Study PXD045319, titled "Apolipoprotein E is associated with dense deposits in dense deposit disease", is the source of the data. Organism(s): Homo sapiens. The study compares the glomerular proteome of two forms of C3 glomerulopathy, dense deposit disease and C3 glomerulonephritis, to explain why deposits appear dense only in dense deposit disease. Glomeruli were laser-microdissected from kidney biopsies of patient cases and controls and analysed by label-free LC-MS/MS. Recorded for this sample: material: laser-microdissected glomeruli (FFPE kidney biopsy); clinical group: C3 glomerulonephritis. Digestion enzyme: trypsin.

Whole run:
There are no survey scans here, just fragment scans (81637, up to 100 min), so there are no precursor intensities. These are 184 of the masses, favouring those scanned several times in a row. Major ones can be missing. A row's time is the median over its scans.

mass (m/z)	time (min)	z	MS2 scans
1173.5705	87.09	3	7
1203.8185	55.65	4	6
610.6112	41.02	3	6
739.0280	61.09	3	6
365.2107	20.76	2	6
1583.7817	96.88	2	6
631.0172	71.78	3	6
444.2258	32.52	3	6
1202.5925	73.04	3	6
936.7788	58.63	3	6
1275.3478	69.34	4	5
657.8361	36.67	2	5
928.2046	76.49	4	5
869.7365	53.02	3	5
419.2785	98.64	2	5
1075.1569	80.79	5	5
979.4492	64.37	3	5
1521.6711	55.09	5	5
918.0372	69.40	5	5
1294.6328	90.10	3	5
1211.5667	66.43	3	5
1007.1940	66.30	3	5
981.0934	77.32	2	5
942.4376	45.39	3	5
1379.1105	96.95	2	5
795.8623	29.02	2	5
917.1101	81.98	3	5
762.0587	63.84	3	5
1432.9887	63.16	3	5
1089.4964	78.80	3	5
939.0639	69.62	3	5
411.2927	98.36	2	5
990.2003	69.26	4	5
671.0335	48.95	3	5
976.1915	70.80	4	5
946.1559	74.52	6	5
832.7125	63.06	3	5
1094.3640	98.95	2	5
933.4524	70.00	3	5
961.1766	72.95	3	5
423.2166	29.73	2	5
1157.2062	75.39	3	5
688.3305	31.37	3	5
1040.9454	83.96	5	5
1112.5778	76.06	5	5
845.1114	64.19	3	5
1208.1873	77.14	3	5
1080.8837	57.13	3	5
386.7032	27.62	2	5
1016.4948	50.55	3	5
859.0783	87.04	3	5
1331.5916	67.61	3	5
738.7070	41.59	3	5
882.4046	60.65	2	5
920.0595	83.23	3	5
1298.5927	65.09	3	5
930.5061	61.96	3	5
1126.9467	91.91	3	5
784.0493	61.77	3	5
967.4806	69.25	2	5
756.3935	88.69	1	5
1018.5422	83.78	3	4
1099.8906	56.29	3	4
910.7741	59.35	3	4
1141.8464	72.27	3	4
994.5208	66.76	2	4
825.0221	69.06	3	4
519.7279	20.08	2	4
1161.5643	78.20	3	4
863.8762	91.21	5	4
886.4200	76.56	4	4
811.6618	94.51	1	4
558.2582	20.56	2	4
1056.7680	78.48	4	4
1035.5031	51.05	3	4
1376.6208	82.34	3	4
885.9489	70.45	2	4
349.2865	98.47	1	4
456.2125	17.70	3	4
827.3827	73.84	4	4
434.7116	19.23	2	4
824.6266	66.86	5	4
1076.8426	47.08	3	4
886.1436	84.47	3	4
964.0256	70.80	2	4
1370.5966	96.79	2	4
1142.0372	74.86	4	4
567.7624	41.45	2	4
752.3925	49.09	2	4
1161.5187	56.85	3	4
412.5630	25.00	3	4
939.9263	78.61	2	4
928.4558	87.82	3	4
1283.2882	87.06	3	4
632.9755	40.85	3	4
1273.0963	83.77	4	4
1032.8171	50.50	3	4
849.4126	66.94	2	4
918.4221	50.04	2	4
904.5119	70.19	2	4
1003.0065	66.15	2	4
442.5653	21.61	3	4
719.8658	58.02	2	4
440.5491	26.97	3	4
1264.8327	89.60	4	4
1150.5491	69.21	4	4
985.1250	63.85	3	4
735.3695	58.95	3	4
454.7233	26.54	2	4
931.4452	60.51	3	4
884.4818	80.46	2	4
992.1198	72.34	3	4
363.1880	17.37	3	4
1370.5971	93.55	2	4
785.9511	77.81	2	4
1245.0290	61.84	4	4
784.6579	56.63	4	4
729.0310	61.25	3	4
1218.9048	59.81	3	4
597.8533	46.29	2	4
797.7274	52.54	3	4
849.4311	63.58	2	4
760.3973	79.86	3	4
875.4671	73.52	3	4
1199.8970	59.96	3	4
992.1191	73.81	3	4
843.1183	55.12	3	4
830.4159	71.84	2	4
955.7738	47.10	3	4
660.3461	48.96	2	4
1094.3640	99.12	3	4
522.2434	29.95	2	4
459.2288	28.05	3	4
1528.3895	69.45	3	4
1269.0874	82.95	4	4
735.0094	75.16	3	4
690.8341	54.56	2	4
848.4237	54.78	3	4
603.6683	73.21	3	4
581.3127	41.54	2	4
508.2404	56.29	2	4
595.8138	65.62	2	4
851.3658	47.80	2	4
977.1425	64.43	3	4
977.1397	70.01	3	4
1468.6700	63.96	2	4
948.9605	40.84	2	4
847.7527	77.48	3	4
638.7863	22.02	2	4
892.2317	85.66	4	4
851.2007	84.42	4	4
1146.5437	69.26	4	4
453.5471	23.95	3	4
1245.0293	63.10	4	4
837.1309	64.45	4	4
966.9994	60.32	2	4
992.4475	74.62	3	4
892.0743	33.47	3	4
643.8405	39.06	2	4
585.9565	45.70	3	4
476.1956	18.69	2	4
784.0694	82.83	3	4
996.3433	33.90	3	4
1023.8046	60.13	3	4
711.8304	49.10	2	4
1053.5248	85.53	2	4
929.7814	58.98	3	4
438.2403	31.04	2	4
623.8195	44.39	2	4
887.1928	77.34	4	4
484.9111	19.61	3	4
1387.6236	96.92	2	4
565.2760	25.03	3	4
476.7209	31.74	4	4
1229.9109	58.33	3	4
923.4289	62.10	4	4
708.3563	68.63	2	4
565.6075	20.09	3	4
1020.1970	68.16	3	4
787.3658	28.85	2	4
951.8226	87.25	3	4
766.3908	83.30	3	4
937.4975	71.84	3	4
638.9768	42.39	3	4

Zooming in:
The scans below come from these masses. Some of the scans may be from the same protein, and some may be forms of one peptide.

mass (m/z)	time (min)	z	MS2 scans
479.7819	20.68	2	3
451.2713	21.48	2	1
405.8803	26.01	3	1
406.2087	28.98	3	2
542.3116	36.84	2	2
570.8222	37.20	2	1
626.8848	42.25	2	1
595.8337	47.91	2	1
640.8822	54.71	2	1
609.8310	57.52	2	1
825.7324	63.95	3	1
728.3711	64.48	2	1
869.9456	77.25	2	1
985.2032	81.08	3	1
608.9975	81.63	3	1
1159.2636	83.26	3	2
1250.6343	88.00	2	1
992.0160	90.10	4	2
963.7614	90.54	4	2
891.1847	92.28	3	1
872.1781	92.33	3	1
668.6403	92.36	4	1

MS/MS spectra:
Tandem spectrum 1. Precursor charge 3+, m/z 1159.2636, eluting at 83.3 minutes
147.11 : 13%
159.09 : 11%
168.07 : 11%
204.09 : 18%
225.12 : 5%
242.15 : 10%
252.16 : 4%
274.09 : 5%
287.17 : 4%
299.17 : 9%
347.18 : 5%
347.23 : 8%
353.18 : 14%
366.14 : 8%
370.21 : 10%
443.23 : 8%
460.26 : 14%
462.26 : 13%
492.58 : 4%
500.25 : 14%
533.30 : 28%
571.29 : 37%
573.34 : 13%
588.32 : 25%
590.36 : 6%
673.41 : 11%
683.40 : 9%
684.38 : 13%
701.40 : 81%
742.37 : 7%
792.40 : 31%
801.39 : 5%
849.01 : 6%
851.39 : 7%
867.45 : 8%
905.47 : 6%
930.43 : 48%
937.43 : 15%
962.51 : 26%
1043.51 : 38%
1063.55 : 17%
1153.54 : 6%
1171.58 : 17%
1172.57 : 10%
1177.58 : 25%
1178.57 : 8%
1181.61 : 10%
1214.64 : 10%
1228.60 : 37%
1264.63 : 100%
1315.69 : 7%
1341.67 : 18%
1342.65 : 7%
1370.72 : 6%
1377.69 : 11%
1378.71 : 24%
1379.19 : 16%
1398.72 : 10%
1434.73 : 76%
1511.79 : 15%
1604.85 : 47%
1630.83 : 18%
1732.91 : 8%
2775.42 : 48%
ID: none found

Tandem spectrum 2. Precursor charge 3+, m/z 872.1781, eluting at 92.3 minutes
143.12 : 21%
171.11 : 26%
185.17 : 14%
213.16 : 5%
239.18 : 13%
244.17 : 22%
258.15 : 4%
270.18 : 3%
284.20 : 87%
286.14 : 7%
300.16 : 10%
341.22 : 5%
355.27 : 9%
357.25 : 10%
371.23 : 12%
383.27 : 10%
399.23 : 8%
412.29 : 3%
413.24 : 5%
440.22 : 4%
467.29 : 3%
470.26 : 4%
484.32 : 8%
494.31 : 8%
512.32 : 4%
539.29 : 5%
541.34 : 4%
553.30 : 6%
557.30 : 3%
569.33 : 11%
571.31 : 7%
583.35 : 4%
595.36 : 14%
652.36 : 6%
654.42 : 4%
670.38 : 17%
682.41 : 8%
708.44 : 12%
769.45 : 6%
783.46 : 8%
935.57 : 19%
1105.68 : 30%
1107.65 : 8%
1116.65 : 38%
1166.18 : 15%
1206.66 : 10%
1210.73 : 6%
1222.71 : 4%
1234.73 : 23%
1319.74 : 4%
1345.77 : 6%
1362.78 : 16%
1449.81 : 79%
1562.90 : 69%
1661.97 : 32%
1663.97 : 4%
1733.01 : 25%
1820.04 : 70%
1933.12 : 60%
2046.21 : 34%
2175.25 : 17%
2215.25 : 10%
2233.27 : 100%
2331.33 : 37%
ID: GLLVGEILSAVLSQEGINILTHLPK
Confidence: 99%
Fragment annotation: [(244.17, "y2"), (357.25, "y3"), (494.31, "y4"), (595.36, "y5"), (708.44, "y6"), (935.57, "y8"), (1105.68, "y10"), (1234.73, "y11"), (1362.78, "y12"), (1449.81, "y13"), (1562.90, "y14"), (1661.97, "y15"), (1733.01, "y16"), (1820.04, "y17"), (1933.12, "y18"), (2046.21, "y19"), (2175.25, "y20"), (1116.65, "y21 2+"), (2331.33, "y22"), (1166.18, "y22 2+"), (1222.71, "y23 2+"), (171.11, "b2"), (284.20, "b3"), (383.27, "b4"), (569.33, "b6"), (682.41, "b7"), (1345.77, "y12-NH3"), (2215.25, "y21-NH3"), (143.12, "a2"), (355.27, "a4"), (541.34, "a6"), (654.42, "a7"), (185.17, "internal LV-CO"), (213.16, "internal LV"), (258.15, "internal SAV"), (270.18, "internal LVG"), (286.14, "internal VGE"), (300.16, "internal GEI"), (341.22, "internal INI"), (371.23, "internal LSAV"), (399.23, "internal LVGE"), (413.24, "internal GEIL")]

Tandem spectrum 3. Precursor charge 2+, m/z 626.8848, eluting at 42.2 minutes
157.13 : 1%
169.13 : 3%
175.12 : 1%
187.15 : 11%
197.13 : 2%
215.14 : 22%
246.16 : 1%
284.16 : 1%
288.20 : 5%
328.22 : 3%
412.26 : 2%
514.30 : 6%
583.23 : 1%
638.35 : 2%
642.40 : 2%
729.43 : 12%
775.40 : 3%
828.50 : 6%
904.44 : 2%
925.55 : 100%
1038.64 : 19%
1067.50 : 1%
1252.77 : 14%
ID: TLLPVSKPEIR
Confidence: 99%
Fragment annotation: [(175.12, "y1"), (288.20, "y2"), (514.30, "y4"), (642.40, "y5"), (729.43, "y6"), (828.50, "y7"), (925.55, "y8"), (1038.64, "y9"), (215.14, "b2"), (328.22, "b3"), (197.13, "b2-H2O"), (187.15, "a2"), (1252.77, "prec"), (284.16, "internal PVS"), (412.26, "internal PVSK"), (638.35, "internal PVSKPE")]

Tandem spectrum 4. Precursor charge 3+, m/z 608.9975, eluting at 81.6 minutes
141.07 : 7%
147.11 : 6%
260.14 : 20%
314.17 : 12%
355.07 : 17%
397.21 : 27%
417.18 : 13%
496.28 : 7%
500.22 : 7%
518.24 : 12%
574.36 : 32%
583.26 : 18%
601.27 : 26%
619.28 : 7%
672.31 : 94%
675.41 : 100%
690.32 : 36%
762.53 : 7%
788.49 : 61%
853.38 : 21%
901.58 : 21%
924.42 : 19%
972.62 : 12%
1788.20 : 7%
ID: (cam)-MVETTAYALLTSLNLK
Confidence: 75%
Fragment annotation: [(147.11, "y1"), (574.36, "y5"), (675.41, "y6"), (788.49, "y7"), (901.58, "y8"), (972.62, "y9"), (417.18, "b3"), (518.24, "b4"), (619.28, "b5"), (690.32, "b6"), (853.38, "b7"), (924.42, "b8"), (500.22, "b4-H2O"), (601.27, "b5-H2O"), (672.31, "b6-H2O"), (260.14, "a2")]

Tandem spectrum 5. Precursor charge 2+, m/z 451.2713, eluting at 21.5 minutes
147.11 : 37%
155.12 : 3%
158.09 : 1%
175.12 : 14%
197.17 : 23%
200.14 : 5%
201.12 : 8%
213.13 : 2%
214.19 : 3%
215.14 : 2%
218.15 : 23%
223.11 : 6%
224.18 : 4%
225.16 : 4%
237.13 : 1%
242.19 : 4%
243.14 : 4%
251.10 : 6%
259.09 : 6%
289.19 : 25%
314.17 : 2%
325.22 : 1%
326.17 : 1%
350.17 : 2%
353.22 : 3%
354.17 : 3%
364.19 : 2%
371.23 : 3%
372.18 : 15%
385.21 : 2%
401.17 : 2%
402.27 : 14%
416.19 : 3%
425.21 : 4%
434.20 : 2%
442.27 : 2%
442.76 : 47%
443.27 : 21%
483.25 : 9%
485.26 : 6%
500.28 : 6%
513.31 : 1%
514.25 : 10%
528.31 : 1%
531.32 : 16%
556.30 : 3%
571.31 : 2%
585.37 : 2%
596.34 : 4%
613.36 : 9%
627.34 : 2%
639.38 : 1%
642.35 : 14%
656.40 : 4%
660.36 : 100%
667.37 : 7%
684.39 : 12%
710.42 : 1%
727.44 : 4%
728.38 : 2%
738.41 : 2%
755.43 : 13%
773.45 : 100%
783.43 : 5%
ID: KIEEIAAK
Confidence: 99%
Fragment annotation: [(147.11, "y1"), (218.15, "y2"), (289.19, "y3"), (402.27, "y4"), (531.32, "y5"), (660.36, "y6"), (773.45, "y7"), (242.19, "b2"), (371.23, "b3"), (500.28, "b4"), (613.36, "b5"), (684.39, "b6"), (755.43, "b7"), (200.14, "y2-H2O"), (201.12, "y2-NH3"), (513.31, "y5-H2O"), (642.35, "y6-H2O"), (224.18, "b2-H2O"), (225.16, "b2-NH3"), (353.22, "b3-H2O"), (483.25, "b4-NH3"), (596.34, "b5-NH3"), (667.37, "b6-NH3"), (738.41, "b7-NH3"), (214.19, "a2"), (585.37, "a5"), (656.40, "a6"), (727.44, "a7"), (442.27, "prec-H2O 2+"), (442.76, "prec-NH3 2+"), (215.14, "internal IE-CO"), (243.14, "internal IE"), (259.09, "internal EE"), (314.17, "internal EIA"), (354.17, "internal IEE-H2O"), (372.18, "internal IEE"), (385.21, "internal EIAA"), (485.26, "internal IEEI")]

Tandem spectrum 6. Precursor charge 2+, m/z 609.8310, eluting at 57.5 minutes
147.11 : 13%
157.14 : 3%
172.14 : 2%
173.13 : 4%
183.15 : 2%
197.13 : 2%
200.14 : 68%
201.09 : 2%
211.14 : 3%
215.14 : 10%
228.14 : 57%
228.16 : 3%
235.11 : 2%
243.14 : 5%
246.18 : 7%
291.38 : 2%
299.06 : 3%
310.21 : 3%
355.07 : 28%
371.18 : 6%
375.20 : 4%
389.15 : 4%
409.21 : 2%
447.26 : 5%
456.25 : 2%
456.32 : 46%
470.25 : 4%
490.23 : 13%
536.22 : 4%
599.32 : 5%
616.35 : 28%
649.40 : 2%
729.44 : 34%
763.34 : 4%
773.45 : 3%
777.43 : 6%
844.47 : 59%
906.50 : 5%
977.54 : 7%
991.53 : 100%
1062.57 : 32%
ID: K(fo)AFDIC(cam)PLVK
Confidence: 90%
Fragment annotation: [(147.11, "y1"), (246.18, "y2"), (456.32, "y4"), (616.35, "y5"), (729.44, "y6"), (844.47, "y7"), (991.53, "y8"), (1062.57, "y9"), (228.14, "b2"), (375.20, "b3"), (490.23, "b4"), (763.34, "b6"), (200.14, "a2"), (183.15, "internal PL-CO"), (211.14, "internal PL"), (310.21, "internal PLV"), (371.18, "internal IC(cam)P"), (389.15, "internal DIC(cam)"), (536.22, "internal FDIC(cam)")]

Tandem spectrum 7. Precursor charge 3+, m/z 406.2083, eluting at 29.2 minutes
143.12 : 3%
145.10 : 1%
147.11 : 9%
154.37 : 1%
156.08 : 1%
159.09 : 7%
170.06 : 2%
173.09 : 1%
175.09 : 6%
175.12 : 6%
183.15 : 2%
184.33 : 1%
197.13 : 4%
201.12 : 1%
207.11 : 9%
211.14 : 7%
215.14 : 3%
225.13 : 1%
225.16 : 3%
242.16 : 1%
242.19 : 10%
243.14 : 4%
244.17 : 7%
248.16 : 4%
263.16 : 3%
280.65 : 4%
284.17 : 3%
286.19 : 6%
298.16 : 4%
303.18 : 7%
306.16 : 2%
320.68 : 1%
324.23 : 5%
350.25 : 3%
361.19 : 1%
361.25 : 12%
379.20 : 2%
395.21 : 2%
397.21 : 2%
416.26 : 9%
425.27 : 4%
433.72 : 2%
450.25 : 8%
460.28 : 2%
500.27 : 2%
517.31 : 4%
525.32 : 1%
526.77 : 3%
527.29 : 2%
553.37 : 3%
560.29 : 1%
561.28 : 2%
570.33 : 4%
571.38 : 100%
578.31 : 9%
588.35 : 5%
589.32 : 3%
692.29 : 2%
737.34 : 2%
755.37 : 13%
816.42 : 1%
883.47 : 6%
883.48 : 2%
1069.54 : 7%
ID: FWKDN(deam)LQHK
Confidence: 98%
Fragment annotation: [(147.11, "y1"), (284.17, "y2"), (525.32, "y4"), (263.16, "y4 2+"), (320.68, "y5 2+"), (755.37, "y6"), (883.47, "y7"), (1069.54, "y8"), (395.21, "y3-NH3"), (433.72, "y7-NH3 2+"), (526.77, "y8-NH3 2+"), (306.16, "a2"), (159.09, "Imm-W")]

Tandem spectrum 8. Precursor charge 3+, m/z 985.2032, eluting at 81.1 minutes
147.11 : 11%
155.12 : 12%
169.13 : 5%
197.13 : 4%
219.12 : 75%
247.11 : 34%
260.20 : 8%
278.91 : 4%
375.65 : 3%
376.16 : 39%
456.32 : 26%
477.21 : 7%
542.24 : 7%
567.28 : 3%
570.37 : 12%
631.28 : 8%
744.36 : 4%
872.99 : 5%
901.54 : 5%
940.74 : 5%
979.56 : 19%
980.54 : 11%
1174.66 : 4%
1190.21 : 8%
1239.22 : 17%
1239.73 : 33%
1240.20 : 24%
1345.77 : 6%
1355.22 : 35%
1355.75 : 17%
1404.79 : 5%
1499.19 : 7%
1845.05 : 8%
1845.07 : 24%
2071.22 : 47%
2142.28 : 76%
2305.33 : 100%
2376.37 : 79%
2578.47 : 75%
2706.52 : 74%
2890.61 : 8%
ID: M(ox)VETTAYALLTSLNLK(me)DINYVNPVIK
Confidence: 80%
Fragment annotation: [(147.11, "y1"), (260.20, "y2"), (456.32, "y4"), (570.37, "y5"), (1174.66, "y10"), (1845.05, "y16"), (2071.22, "y18"), (2142.28, "y19"), (2305.33, "y20"), (2376.37, "y21"), (1239.22, "y22 2+"), (2578.47, "y23"), (247.11, "b2"), (376.16, "b3"), (477.21, "b4"), (1345.77, "y24-NH3 2+"), (631.28, "b6-H2O"), (219.12, "a2"), (169.13, "internal PV-CO"), (197.13, "internal PV")]

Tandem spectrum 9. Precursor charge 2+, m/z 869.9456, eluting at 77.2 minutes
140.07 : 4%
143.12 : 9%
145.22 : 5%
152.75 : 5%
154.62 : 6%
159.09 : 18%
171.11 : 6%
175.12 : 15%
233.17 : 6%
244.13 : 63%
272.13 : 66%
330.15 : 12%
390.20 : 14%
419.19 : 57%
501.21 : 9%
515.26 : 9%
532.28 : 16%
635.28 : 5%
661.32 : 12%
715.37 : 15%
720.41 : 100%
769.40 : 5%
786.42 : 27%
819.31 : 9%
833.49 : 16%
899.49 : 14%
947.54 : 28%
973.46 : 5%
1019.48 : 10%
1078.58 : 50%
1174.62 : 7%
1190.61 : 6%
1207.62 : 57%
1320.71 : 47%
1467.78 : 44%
ID: (cam)-DVFLEMNIPYSVVR
Confidence: 70%
Fragment annotation: [(175.12, "y1"), (720.41, "y6"), (833.49, "y7"), (947.54, "y8"), (1078.58, "y9"), (1207.62, "y10"), (1320.71, "y11"), (1467.78, "y12"), (272.13, "b2"), (419.19, "b3"), (532.28, "b4"), (661.32, "b5"), (1190.61, "y10-NH3"), (244.13, "a2"), (390.20, "internal FLE")]

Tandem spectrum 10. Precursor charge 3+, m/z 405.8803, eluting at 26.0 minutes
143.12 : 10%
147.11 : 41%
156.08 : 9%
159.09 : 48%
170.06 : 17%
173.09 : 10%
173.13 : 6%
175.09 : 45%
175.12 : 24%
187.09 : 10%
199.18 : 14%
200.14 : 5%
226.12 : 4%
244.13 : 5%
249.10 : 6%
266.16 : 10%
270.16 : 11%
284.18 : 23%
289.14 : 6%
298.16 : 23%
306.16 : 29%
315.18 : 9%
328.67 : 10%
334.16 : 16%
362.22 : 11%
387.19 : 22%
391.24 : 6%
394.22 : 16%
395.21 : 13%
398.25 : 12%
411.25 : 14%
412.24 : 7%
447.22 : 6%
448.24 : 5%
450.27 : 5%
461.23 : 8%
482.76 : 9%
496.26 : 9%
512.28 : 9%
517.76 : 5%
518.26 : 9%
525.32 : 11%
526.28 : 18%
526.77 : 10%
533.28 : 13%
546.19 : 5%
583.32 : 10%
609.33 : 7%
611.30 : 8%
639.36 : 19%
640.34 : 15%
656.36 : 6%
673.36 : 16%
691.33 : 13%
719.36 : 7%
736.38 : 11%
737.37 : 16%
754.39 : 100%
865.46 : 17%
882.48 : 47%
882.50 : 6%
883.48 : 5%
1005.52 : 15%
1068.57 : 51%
Against scan 7, the neutral mass is about 0.98 Da lighter. Shared peaks include scan 7's y1, y2 and y4. Moved by the same mass: that scan's y6 to 754.39, y7 to 882.48, y8 to 1068.57.
ID: FWKDNLQHK
Confidence: 99%
Fragment annotation: [(147.11, "y1"), (284.18, "y2"), (412.24, "y3"), (525.32, "y4"), (639.36, "y5"), (754.39, "y6"), (882.48, "y7"), (1068.57, "y8"), (334.16, "b2"), (289.14, "b4 2+"), (691.33, "b5"), (266.16, "y2-H2O"), (394.22, "y3-H2O"), (395.21, "y3-NH3"), (736.38, "y6-H2O"), (737.37, "y6-NH3"), (865.46, "y7-NH3"), (526.28, "y8-NH3 2+"), (306.16, "a2"), (244.13, "internal KD"), (315.18, "internal WK"), (159.09, "Imm-W")]

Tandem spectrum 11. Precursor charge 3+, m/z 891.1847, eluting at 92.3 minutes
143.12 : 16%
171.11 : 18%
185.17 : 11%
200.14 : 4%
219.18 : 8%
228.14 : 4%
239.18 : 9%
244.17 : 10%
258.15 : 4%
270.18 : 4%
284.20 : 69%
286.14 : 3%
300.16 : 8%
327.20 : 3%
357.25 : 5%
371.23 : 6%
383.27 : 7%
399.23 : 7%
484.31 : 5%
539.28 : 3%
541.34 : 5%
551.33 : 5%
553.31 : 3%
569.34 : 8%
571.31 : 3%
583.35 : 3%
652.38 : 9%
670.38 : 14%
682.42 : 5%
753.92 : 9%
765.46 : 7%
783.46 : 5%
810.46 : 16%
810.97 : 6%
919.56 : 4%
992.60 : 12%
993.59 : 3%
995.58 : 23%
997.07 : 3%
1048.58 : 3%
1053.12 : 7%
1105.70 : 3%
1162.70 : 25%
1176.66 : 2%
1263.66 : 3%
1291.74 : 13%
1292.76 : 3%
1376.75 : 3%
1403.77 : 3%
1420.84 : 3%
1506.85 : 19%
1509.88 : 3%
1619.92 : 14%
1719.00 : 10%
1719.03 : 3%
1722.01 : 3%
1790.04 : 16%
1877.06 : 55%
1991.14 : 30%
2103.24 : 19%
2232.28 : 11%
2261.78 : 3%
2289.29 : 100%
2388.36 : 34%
Compared with scan 2, this peptide measures about 57.02 Da heavier. Shared peaks include that scan's b2, b3, b4, b6, b7, y2 and y3. Moved by the same mass: scan 2's y4 to 551.33, y5 to 652.38, y6 to 765.46, y8 to 992.60, y10 to 1162.70.
ID: GLLVGEILSAVLSQEGINILTH(cam)LPK
Confidence: 75%
Fragment annotation: [(244.17, "y2"), (357.25, "y3"), (551.33, "y4"), (652.38, "y5"), (765.46, "y6"), (992.60, "y8"), (1105.70, "y9"), (1162.70, "y10"), (1291.74, "y11"), (1506.85, "y13"), (753.92, "y13 2+"), (1619.92, "y14"), (810.46, "y14 2+"), (1719.00, "y15"), (1790.04, "y16"), (1877.06, "y17"), (995.58, "y18 2+"), (2103.24, "y19"), (2232.28, "y20"), (2289.29, "y21"), (2388.36, "y22"), (171.11, "b2"), (284.20, "b3"), (383.27, "b4"), (569.34, "b6"), (682.42, "b7"), (1509.88, "b15"), (143.12, "a2"), (541.34, "a6"), (200.14, "internal IN-CO"), (228.14, "internal IN"), (258.15, "internal SAV"), (270.18, "internal LVG"), (286.14, "internal VGE"), (300.16, "internal GEI"), (371.23, "internal LSAV"), (399.23, "internal LVGE")]

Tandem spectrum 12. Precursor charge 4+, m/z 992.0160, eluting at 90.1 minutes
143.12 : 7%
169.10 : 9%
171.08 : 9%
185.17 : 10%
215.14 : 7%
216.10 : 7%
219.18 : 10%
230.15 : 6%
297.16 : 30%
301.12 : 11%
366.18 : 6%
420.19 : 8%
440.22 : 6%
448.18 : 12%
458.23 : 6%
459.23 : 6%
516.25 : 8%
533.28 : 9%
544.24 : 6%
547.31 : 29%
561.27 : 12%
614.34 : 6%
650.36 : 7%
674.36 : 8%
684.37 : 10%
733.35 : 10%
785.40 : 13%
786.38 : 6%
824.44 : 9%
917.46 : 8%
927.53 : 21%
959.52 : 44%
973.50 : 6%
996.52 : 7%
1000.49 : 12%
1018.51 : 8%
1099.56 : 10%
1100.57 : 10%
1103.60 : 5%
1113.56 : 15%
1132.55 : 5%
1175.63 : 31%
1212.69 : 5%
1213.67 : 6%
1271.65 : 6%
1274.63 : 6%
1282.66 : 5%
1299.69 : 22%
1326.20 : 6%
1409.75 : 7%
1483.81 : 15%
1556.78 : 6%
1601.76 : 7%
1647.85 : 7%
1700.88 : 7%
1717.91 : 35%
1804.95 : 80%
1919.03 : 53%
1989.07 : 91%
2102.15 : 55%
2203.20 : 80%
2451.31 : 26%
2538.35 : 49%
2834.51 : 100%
ID: ADNFLLENTLPAQSTFTLAISAYALSLGDK(me)THPQFR
Confidence: 85%
Fragment annotation: [(547.31, "y4"), (684.37, "y5"), (785.40, "y6"), (927.53, "y7"), (1099.56, "y9"), (1299.69, "y11"), (650.36, "y11 2+"), (1483.81, "y13"), (1717.91, "y15"), (1804.95, "y16"), (959.52, "y17 2+"), (1989.07, "y18"), (2102.15, "y19"), (2203.20, "y20"), (1175.63, "y21 2+"), (2451.31, "y22"), (2538.35, "y23"), (2834.51, "y26"), (301.12, "b3"), (448.18, "b4"), (561.27, "b5"), (674.36, "b6"), (917.46, "b8"), (1018.51, "b9"), (1700.88, "y15-NH3"), (544.24, "b5-NH3"), (786.38, "b7-NH3"), (1000.49, "b9-H2O"), (1113.56, "b10-H2O"), (1282.66, "b12-NH3"), (420.19, "a4"), (169.10, "internal PA"), (215.14, "internal TL"), (216.10, "internal NT"), (297.16, "internal PAQ"), (458.23, "internal LENT")]

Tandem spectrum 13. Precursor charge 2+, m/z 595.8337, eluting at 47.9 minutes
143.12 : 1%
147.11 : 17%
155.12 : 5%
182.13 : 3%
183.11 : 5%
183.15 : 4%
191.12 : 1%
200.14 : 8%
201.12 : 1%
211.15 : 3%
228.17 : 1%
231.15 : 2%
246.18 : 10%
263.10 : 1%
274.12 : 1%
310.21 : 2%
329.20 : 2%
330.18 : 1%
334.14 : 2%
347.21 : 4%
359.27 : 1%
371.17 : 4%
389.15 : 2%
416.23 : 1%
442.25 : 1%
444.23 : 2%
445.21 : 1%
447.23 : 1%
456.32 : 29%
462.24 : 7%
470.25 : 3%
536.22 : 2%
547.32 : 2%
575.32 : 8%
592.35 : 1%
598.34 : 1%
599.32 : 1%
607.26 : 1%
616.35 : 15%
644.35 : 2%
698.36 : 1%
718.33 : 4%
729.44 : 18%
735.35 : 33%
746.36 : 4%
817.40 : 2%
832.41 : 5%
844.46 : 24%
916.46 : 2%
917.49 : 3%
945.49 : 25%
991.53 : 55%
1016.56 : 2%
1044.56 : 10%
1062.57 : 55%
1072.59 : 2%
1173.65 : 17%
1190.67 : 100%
Relative to scan 6, the neutral mass is about 27.99 Da lighter. Recurring here: that scan's y1, y2, y4, y5, y6, y7, y8 and y9. Shifted by that mass: scan 6's b2 to 200.14, b3 to 347.21, b4 to 462.24, b6 to 735.35.
ID: KAFDIC(cam)PLVK
Confidence: 99%
Fragment annotation: [(147.11, "y1"), (246.18, "y2"), (359.27, "y3"), (456.32, "y4"), (616.35, "y5"), (729.44, "y6"), (844.46, "y7"), (991.53, "y8"), (1062.57, "y9"), (200.14, "b2"), (347.21, "b3"), (462.24, "b4"), (575.32, "b5"), (735.35, "b6"), (832.41, "b7"), (945.49, "b8"), (1044.56, "b9"), (228.17, "y2-H2O"), (182.13, "b2-H2O"), (183.11, "b2-NH3"), (329.20, "b3-H2O"), (330.18, "b3-NH3"), (444.23, "b4-H2O"), (445.21, "b4-NH3"), (718.33, "b6-NH3"), (547.32, "a5"), (917.49, "a8"), (1016.56, "a9"), (1190.67, "prec"), (183.15, "internal PL-CO"), (211.15, "internal PL"), (263.10, "internal FD"), (274.12, "internal IC(cam)"), (310.21, "internal PLV"), (334.14, "internal AFD"), (371.17, "internal IC(cam)P"), (389.15, "internal DIC(cam)"), (447.23, "internal AFDI"), (470.25, "internal C(cam)PLV"), (536.22, "internal FDIC(cam)")]

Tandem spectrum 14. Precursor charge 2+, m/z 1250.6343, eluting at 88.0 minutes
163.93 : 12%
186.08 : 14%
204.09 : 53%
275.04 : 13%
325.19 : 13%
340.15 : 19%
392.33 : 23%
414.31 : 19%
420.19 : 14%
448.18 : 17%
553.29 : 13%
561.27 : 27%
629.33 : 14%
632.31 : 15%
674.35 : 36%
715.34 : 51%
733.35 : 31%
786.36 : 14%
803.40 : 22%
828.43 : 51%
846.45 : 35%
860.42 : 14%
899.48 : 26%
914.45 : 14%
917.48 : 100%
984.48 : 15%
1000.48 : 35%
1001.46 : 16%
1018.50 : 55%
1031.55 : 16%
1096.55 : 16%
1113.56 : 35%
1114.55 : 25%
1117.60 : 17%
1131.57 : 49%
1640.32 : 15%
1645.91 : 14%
Against scan 12, this peptide measures about 1464.78 Da lighter. Shared peaks include scan 12's b4, b5, b6 and b9.
ID: ADNFLLENTLPAQSTFTLAISAY
Confidence: 90%
Fragment annotation: [(340.15, "y3"), (448.18, "b4"), (561.27, "b5"), (674.35, "b6"), (803.40, "b7"), (1018.50, "b9"), (1131.57, "b10"), (786.36, "b7-NH3"), (1000.48, "b9-H2O"), (1001.46, "b9-NH3"), (1113.56, "b10-H2O"), (1114.55, "b10-NH3"), (420.19, "a4"), (632.31, "internal PAQSTF")]

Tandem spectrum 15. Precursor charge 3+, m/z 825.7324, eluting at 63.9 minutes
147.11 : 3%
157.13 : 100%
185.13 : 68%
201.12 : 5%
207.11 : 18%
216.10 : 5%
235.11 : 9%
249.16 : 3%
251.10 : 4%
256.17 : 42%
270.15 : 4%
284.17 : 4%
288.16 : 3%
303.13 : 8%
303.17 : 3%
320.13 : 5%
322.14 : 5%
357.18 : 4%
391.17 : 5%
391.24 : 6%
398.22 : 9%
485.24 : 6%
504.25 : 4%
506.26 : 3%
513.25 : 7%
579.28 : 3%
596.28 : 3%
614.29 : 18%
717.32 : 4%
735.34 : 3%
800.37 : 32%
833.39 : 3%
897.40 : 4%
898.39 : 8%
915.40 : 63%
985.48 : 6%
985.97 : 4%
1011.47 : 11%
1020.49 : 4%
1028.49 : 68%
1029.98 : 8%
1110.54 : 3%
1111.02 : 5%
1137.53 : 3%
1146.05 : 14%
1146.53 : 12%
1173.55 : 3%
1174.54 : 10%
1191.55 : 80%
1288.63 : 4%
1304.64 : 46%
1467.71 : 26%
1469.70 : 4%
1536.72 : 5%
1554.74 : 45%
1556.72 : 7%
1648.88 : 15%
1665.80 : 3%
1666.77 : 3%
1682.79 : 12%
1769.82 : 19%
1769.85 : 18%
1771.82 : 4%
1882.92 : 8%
ID: AIAYSSLSQSYLYIDWTDNHK
Confidence: 99%
Fragment annotation: [(147.11, "y1"), (284.17, "y2"), (398.22, "y3"), (513.25, "y4"), (614.29, "y5"), (800.37, "y6"), (915.40, "y7"), (1028.49, "y8"), (1191.55, "y9"), (596.28, "y9 2+"), (1304.64, "y10"), (1467.71, "y11"), (1554.74, "y12"), (1682.79, "y13"), (1769.82, "y14"), (1882.92, "y15"), (985.48, "y16 2+"), (1110.54, "y18 2+"), (1146.05, "y19 2+"), (185.13, "b2"), (256.17, "b3"), (506.26, "b5"), (897.40, "y7-H2O"), (898.39, "y7-NH3"), (1011.47, "y8-NH3"), (1173.55, "y9-H2O"), (1174.54, "y9-NH3"), (1536.72, "y12-H2O"), (1665.80, "y13-NH3"), (833.39, "y13-NH3 2+"), (1020.49, "y17-NH3 2+"), (1137.53, "y19-NH3 2+"), (157.13, "a2"), (201.12, "internal SL"), (207.11, "internal AY-CO"), (216.10, "internal SQ"), (235.11, "internal AY"), (251.10, "internal YS"), (270.15, "internal SSL-H2O"), (288.16, "internal SSL"), (303.13, "internal SQS"), (322.14, "internal AYS")]

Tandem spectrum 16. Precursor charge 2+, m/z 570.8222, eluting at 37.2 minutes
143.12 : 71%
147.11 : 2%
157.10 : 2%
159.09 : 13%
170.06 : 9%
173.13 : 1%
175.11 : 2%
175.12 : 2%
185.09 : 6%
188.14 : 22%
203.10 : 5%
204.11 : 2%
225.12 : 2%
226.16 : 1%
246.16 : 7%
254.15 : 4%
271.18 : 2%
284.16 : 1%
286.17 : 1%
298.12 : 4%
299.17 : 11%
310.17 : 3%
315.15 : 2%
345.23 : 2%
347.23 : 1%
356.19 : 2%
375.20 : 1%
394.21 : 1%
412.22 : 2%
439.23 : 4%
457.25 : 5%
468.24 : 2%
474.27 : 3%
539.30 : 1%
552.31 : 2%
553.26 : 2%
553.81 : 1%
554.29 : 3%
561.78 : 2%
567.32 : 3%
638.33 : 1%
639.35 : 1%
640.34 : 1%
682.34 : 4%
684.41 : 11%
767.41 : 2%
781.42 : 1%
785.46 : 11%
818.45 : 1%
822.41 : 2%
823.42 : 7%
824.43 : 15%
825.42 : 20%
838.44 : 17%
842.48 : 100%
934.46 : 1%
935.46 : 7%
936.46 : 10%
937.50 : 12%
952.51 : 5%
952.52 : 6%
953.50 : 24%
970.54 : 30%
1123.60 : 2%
ID: (cam)-LQGTLPVEAR
Confidence: 90%
Fragment annotation: [(175.12, "y1"), (246.16, "y2"), (375.20, "y3"), (474.27, "y4"), (286.17, "y5 2+"), (684.41, "y6"), (785.46, "y7"), (842.48, "y8"), (970.54, "y9"), (299.17, "b2"), (356.19, "b3"), (457.25, "b4"), (554.29, "y5-NH3"), (952.52, "y9-H2O"), (953.50, "y9-NH3"), (439.23, "b4-H2O"), (143.12, "a1"), (271.18, "a2")]

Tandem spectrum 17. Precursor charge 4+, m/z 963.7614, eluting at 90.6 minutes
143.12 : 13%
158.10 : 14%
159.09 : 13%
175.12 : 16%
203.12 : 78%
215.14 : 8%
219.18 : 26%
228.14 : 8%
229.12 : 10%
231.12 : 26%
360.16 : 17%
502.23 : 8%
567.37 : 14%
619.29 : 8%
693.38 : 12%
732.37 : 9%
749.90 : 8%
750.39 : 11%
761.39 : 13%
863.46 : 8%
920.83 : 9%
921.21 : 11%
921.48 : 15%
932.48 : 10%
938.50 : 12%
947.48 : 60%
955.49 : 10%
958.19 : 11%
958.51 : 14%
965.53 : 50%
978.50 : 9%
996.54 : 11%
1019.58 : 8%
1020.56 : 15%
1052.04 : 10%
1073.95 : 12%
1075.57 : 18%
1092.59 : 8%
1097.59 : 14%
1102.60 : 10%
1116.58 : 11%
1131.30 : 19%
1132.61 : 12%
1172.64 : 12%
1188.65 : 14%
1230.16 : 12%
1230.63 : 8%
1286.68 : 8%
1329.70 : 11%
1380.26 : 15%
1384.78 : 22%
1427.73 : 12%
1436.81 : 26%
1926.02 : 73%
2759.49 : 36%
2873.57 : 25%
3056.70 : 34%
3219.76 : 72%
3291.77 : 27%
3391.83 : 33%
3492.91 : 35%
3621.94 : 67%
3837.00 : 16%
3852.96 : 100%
ID: MVETTAYALLTSLNLKDINYVNPVIKWLSEEQR
Confidence: 99%
Fragment annotation: [(175.12, "y1"), (761.39, "y6"), (947.48, "y7"), (1075.57, "y8"), (1188.65, "y9"), (1384.78, "y11"), (749.90, "y12 2+"), (1052.04, "y17 2+"), (1172.64, "y19 2+"), (1329.70, "y22 2+"), (2759.49, "y23"), (1380.26, "y23 2+"), (1436.81, "y24 2+"), (958.19, "y24 3+"), (3056.70, "y26"), (1019.58, "y26 3+"), (3219.76, "y27"), (1073.95, "y27 3+"), (1097.59, "y28 3+"), (3391.83, "y29"), (1131.30, "y29 3+"), (3492.91, "y30"), (3621.94, "y31"), (231.12, "b2"), (360.16, "b3"), (3291.77, "b29"), (203.12, "a2"), (215.14, "internal LT"), (228.14, "internal LN"), (229.12, "internal VE"), (159.09, "Imm-W")]

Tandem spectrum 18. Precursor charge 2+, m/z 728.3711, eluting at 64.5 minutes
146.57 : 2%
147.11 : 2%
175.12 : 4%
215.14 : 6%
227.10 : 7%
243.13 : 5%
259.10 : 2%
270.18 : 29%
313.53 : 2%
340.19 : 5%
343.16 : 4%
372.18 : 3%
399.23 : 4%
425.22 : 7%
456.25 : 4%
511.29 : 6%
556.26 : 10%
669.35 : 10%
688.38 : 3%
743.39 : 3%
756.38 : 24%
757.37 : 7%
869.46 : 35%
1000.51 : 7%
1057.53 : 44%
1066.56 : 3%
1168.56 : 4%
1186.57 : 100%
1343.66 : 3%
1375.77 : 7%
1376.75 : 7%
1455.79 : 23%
ID: LK(fo)EGMLSIMSYR
Confidence: 85%
Fragment annotation: [(175.12, "y1"), (425.22, "y3"), (556.26, "y4"), (669.35, "y5"), (756.38, "y6"), (869.46, "y7"), (1000.51, "y8"), (1057.53, "y9"), (1186.57, "y10"), (270.18, "b2"), (399.23, "b3"), (456.25, "b4"), (1168.56, "y10-H2O"), (343.16, "internal K(fo)EG")]

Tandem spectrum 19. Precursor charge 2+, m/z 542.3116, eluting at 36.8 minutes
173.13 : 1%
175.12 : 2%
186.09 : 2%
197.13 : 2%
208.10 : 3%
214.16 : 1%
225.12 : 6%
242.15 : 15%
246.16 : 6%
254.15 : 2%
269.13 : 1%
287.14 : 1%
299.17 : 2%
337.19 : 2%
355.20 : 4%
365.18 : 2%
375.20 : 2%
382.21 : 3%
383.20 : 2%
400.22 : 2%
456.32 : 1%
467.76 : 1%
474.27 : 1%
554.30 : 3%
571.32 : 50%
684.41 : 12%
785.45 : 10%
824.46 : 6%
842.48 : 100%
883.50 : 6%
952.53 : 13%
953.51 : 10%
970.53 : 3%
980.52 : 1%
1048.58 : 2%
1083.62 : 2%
Compared with scan 16, the neutral mass is about 57.02 Da lighter. The peaks in common include scan 16's y1, y2, y3, y4, y6, y7, y8 and y9. Moved by the same mass: that scan's b2 to 242.15, b3 to 299.17, b4 to 400.22.
ID: LQGTLPVEAR
Confidence: 99%
Fragment annotation: [(175.12, "y1"), (246.16, "y2"), (375.20, "y3"), (474.27, "y4"), (571.32, "y5"), (684.41, "y6"), (785.45, "y7"), (842.48, "y8"), (970.53, "y9"), (242.15, "b2"), (299.17, "b3"), (400.22, "b4"), (554.30, "y5-NH3"), (824.46, "y8-H2O"), (952.53, "y9-H2O"), (953.51, "y9-NH3"), (225.12, "b2-NH3"), (382.21, "b4-H2O"), (383.20, "b4-NH3"), (214.16, "a2"), (1083.62, "prec"), (186.09, "internal QG"), (197.13, "internal PV"), (269.13, "internal QGT-H2O"), (287.14, "internal QGT")]

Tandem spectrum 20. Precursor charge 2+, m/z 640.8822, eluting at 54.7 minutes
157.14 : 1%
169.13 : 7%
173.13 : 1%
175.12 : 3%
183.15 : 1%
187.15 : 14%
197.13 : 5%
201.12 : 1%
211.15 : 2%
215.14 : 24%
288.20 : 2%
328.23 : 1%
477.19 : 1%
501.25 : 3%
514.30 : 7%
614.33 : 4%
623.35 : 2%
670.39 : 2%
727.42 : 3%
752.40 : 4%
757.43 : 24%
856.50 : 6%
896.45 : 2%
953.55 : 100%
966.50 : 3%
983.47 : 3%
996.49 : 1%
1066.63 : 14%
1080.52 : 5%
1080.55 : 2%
Relative to scan 3, this peptide measures about 27.99 Da heavier. Recurring here: that scan's b2, b3, y1, y2 and y4. Moved by the same mass: scan 3's y5 to 670.39, y6 to 757.43, y7 to 856.50, y8 to 953.55, y9 to 1066.63.
ID: TLLPVSK(fo)PEIR
Confidence: 90%
Fragment annotation: [(175.12, "y1"), (288.20, "y2"), (514.30, "y4"), (670.39, "y5"), (757.43, "y6"), (856.50, "y7"), (953.55, "y8"), (1066.63, "y9"), (215.14, "b2"), (328.23, "b3"), (197.13, "b2-H2O"), (187.15, "a2"), (183.15, "internal LP-CO"), (211.15, "internal LP")]

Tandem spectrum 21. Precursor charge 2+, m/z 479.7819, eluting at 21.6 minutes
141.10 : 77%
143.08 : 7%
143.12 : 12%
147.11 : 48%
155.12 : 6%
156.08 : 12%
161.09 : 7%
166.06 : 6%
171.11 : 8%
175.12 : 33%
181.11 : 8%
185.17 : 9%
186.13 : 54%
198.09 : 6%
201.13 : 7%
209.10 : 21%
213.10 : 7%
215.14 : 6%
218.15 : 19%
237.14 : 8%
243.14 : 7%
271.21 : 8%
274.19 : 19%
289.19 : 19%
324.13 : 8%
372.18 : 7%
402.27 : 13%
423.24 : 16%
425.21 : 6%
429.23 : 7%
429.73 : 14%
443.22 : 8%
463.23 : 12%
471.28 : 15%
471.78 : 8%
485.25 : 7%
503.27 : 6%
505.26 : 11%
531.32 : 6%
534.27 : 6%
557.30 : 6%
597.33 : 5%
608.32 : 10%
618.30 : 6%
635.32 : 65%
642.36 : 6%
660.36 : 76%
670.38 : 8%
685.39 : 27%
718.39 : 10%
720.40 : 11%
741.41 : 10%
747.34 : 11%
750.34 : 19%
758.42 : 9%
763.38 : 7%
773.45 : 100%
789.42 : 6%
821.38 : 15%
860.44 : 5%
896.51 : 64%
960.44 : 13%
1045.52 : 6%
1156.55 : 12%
Relative to scan 5, the neutral mass is about 57.02 Da heavier. Shared peaks include scan 5's y1, y2, y3, y4, y5, y6 and y7. Shifted by that mass: scan 5's b4 to 557.30, b5 to 670.38, b6 to 741.41.
ID: (cam)-KIEEIAAK
Confidence: 60%
Competing matches: K(cam)IEEIAAK [30%]
Localization is not certain.
Fragment annotation under the best match: [(147.11, "y1"), (218.15, "y2"), (289.19, "y3"), (402.27, "y4"), (531.32, "y5"), (660.36, "y6"), (773.45, "y7"), (186.13, "b1"), (557.30, "b4"), (670.38, "b5"), (741.41, "b6"), (201.13, "y2-NH3"), (642.36, "y6-H2O"), (271.21, "a2"), (372.18, "internal IEE"), (443.22, "internal EEIA")]

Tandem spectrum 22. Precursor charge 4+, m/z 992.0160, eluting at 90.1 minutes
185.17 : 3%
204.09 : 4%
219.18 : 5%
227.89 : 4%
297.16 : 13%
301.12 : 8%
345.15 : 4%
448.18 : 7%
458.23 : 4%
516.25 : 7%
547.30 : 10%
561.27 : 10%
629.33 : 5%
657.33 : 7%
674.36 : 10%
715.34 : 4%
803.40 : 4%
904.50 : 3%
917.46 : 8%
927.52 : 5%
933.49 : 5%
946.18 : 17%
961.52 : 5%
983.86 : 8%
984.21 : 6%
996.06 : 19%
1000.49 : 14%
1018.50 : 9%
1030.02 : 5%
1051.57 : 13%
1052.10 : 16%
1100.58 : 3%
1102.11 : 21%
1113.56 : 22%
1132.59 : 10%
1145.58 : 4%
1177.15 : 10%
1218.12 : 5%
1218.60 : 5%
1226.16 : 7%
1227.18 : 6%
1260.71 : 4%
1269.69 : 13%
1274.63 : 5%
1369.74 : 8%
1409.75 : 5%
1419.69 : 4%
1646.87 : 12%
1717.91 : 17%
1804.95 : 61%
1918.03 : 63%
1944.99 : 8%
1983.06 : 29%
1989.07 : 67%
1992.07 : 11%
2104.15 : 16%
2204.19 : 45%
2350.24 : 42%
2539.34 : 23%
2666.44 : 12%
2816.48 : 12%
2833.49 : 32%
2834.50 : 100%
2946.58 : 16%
Same precursor as scan 12 and at about the same time. Shared peaks include that scan's b8, b9, y4, y7, y15, y16, y18 and y26.
ID: ADNFLLENTLPAQSTFTLAISAYALSLGDK(me)THPQFR
Confidence: 85%
Fragment annotation: [(547.30, "y4"), (927.52, "y7"), (1646.87, "y14"), (1717.91, "y15"), (1804.95, "y16"), (1918.03, "y17"), (1989.07, "y18"), (1051.57, "y19 2+"), (1102.11, "y20 2+"), (2350.24, "y21"), (1226.16, "y22 2+"), (1269.69, "y23 2+"), (2666.44, "y24"), (2834.50, "y26"), (301.12, "b3"), (448.18, "b4"), (561.27, "b5"), (674.36, "b6"), (803.40, "b7"), (917.46, "b8"), (1018.50, "b9"), (2816.48, "y26-H2O"), (657.33, "b6-NH3"), (1000.49, "b9-H2O"), (1113.56, "b10-H2O"), (297.16, "internal PAQ")]

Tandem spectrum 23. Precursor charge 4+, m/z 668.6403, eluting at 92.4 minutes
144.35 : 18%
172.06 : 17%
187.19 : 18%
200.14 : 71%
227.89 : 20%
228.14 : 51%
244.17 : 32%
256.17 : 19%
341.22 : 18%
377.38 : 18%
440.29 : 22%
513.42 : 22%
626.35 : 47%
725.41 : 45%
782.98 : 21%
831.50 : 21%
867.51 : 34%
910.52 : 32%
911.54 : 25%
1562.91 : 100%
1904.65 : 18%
ID: (cam)-GLLVGEILSAVLSQEGINILTHLPK
Confidence: 40%
Fragment annotation: [(244.17, "y2"), (725.41, "y13 2+"), (1562.91, "y14"), (910.52, "y17 2+"), (228.14, "b2"), (341.22, "b3"), (440.29, "b4"), (626.35, "b6"), (200.14, "a2")]

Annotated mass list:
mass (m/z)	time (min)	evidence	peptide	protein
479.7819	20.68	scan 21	(cam)-KIEEIAAK (site uncertain)	C5
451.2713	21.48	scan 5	KIEEIAAK	C5
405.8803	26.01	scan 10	FWKDNLQHK	C5
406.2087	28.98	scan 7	FWKDN(deam)LQHK	C5
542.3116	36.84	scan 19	LQGTLPVEAR	C5
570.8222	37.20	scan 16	(cam)-LQGTLPVEAR	C5
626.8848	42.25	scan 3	TLLPVSKPEIR	C5
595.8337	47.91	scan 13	KAFDIC(cam)PLVK	C5
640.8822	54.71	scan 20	TLLPVSK(fo)PEIR	C5
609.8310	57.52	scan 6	K(fo)AFDIC(cam)PLVK	C5
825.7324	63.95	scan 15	AIAYSSLSQSYLYIDWTDNHK	C5
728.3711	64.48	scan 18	LK(fo)EGMLSIMSYR	C5
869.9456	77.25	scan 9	(cam)-DVFLEMNIPYSVVR (uncertain)	C5, if the peptide is right
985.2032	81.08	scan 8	M(ox)VETTAYALLTSLNLK(me)DINYVNPVIK (uncertain)	C5, if the peptide is right
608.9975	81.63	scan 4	(cam)-MVETTAYALLTSLNLK (uncertain)	C5, if the peptide is right
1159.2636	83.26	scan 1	unassigned	-
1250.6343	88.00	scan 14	ADNFLLENTLPAQSTFTLAISAY	C5
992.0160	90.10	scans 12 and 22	ADNFLLENTLPAQSTFTLAISAYALSLGDK(me)THPQFR	C5
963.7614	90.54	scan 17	MVETTAYALLTSLNLKDINYVNPVIKWLSEEQR	C5
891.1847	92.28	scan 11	GLLVGEILSAVLSQEGINILTH(cam)LPK (uncertain)	C5, if the peptide is right
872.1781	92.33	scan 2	GLLVGEILSAVLSQEGINILTHLPK	C5
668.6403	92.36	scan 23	(cam)-GLLVGEILSAVLSQEGINILTHLPK (only a guess)	C5, if the peptide is right

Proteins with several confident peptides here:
- Scans 2, 3, 5, 6, 7, 10, 12, 13, 14, 15, 16, 17, 18, 19, 20, 21 and 22: 11 peptides of Complement C5 (C5, P01031). These scans cover residues 454-474, 682-689, 756-766, 981-1005, 1049-1060, 1129-1138, 1154-1163, 1171-1206, 1227-1235 and 1247-1279 of its 1676 residues. Scans 4, 8, 9, 11 and 23 may belong here too.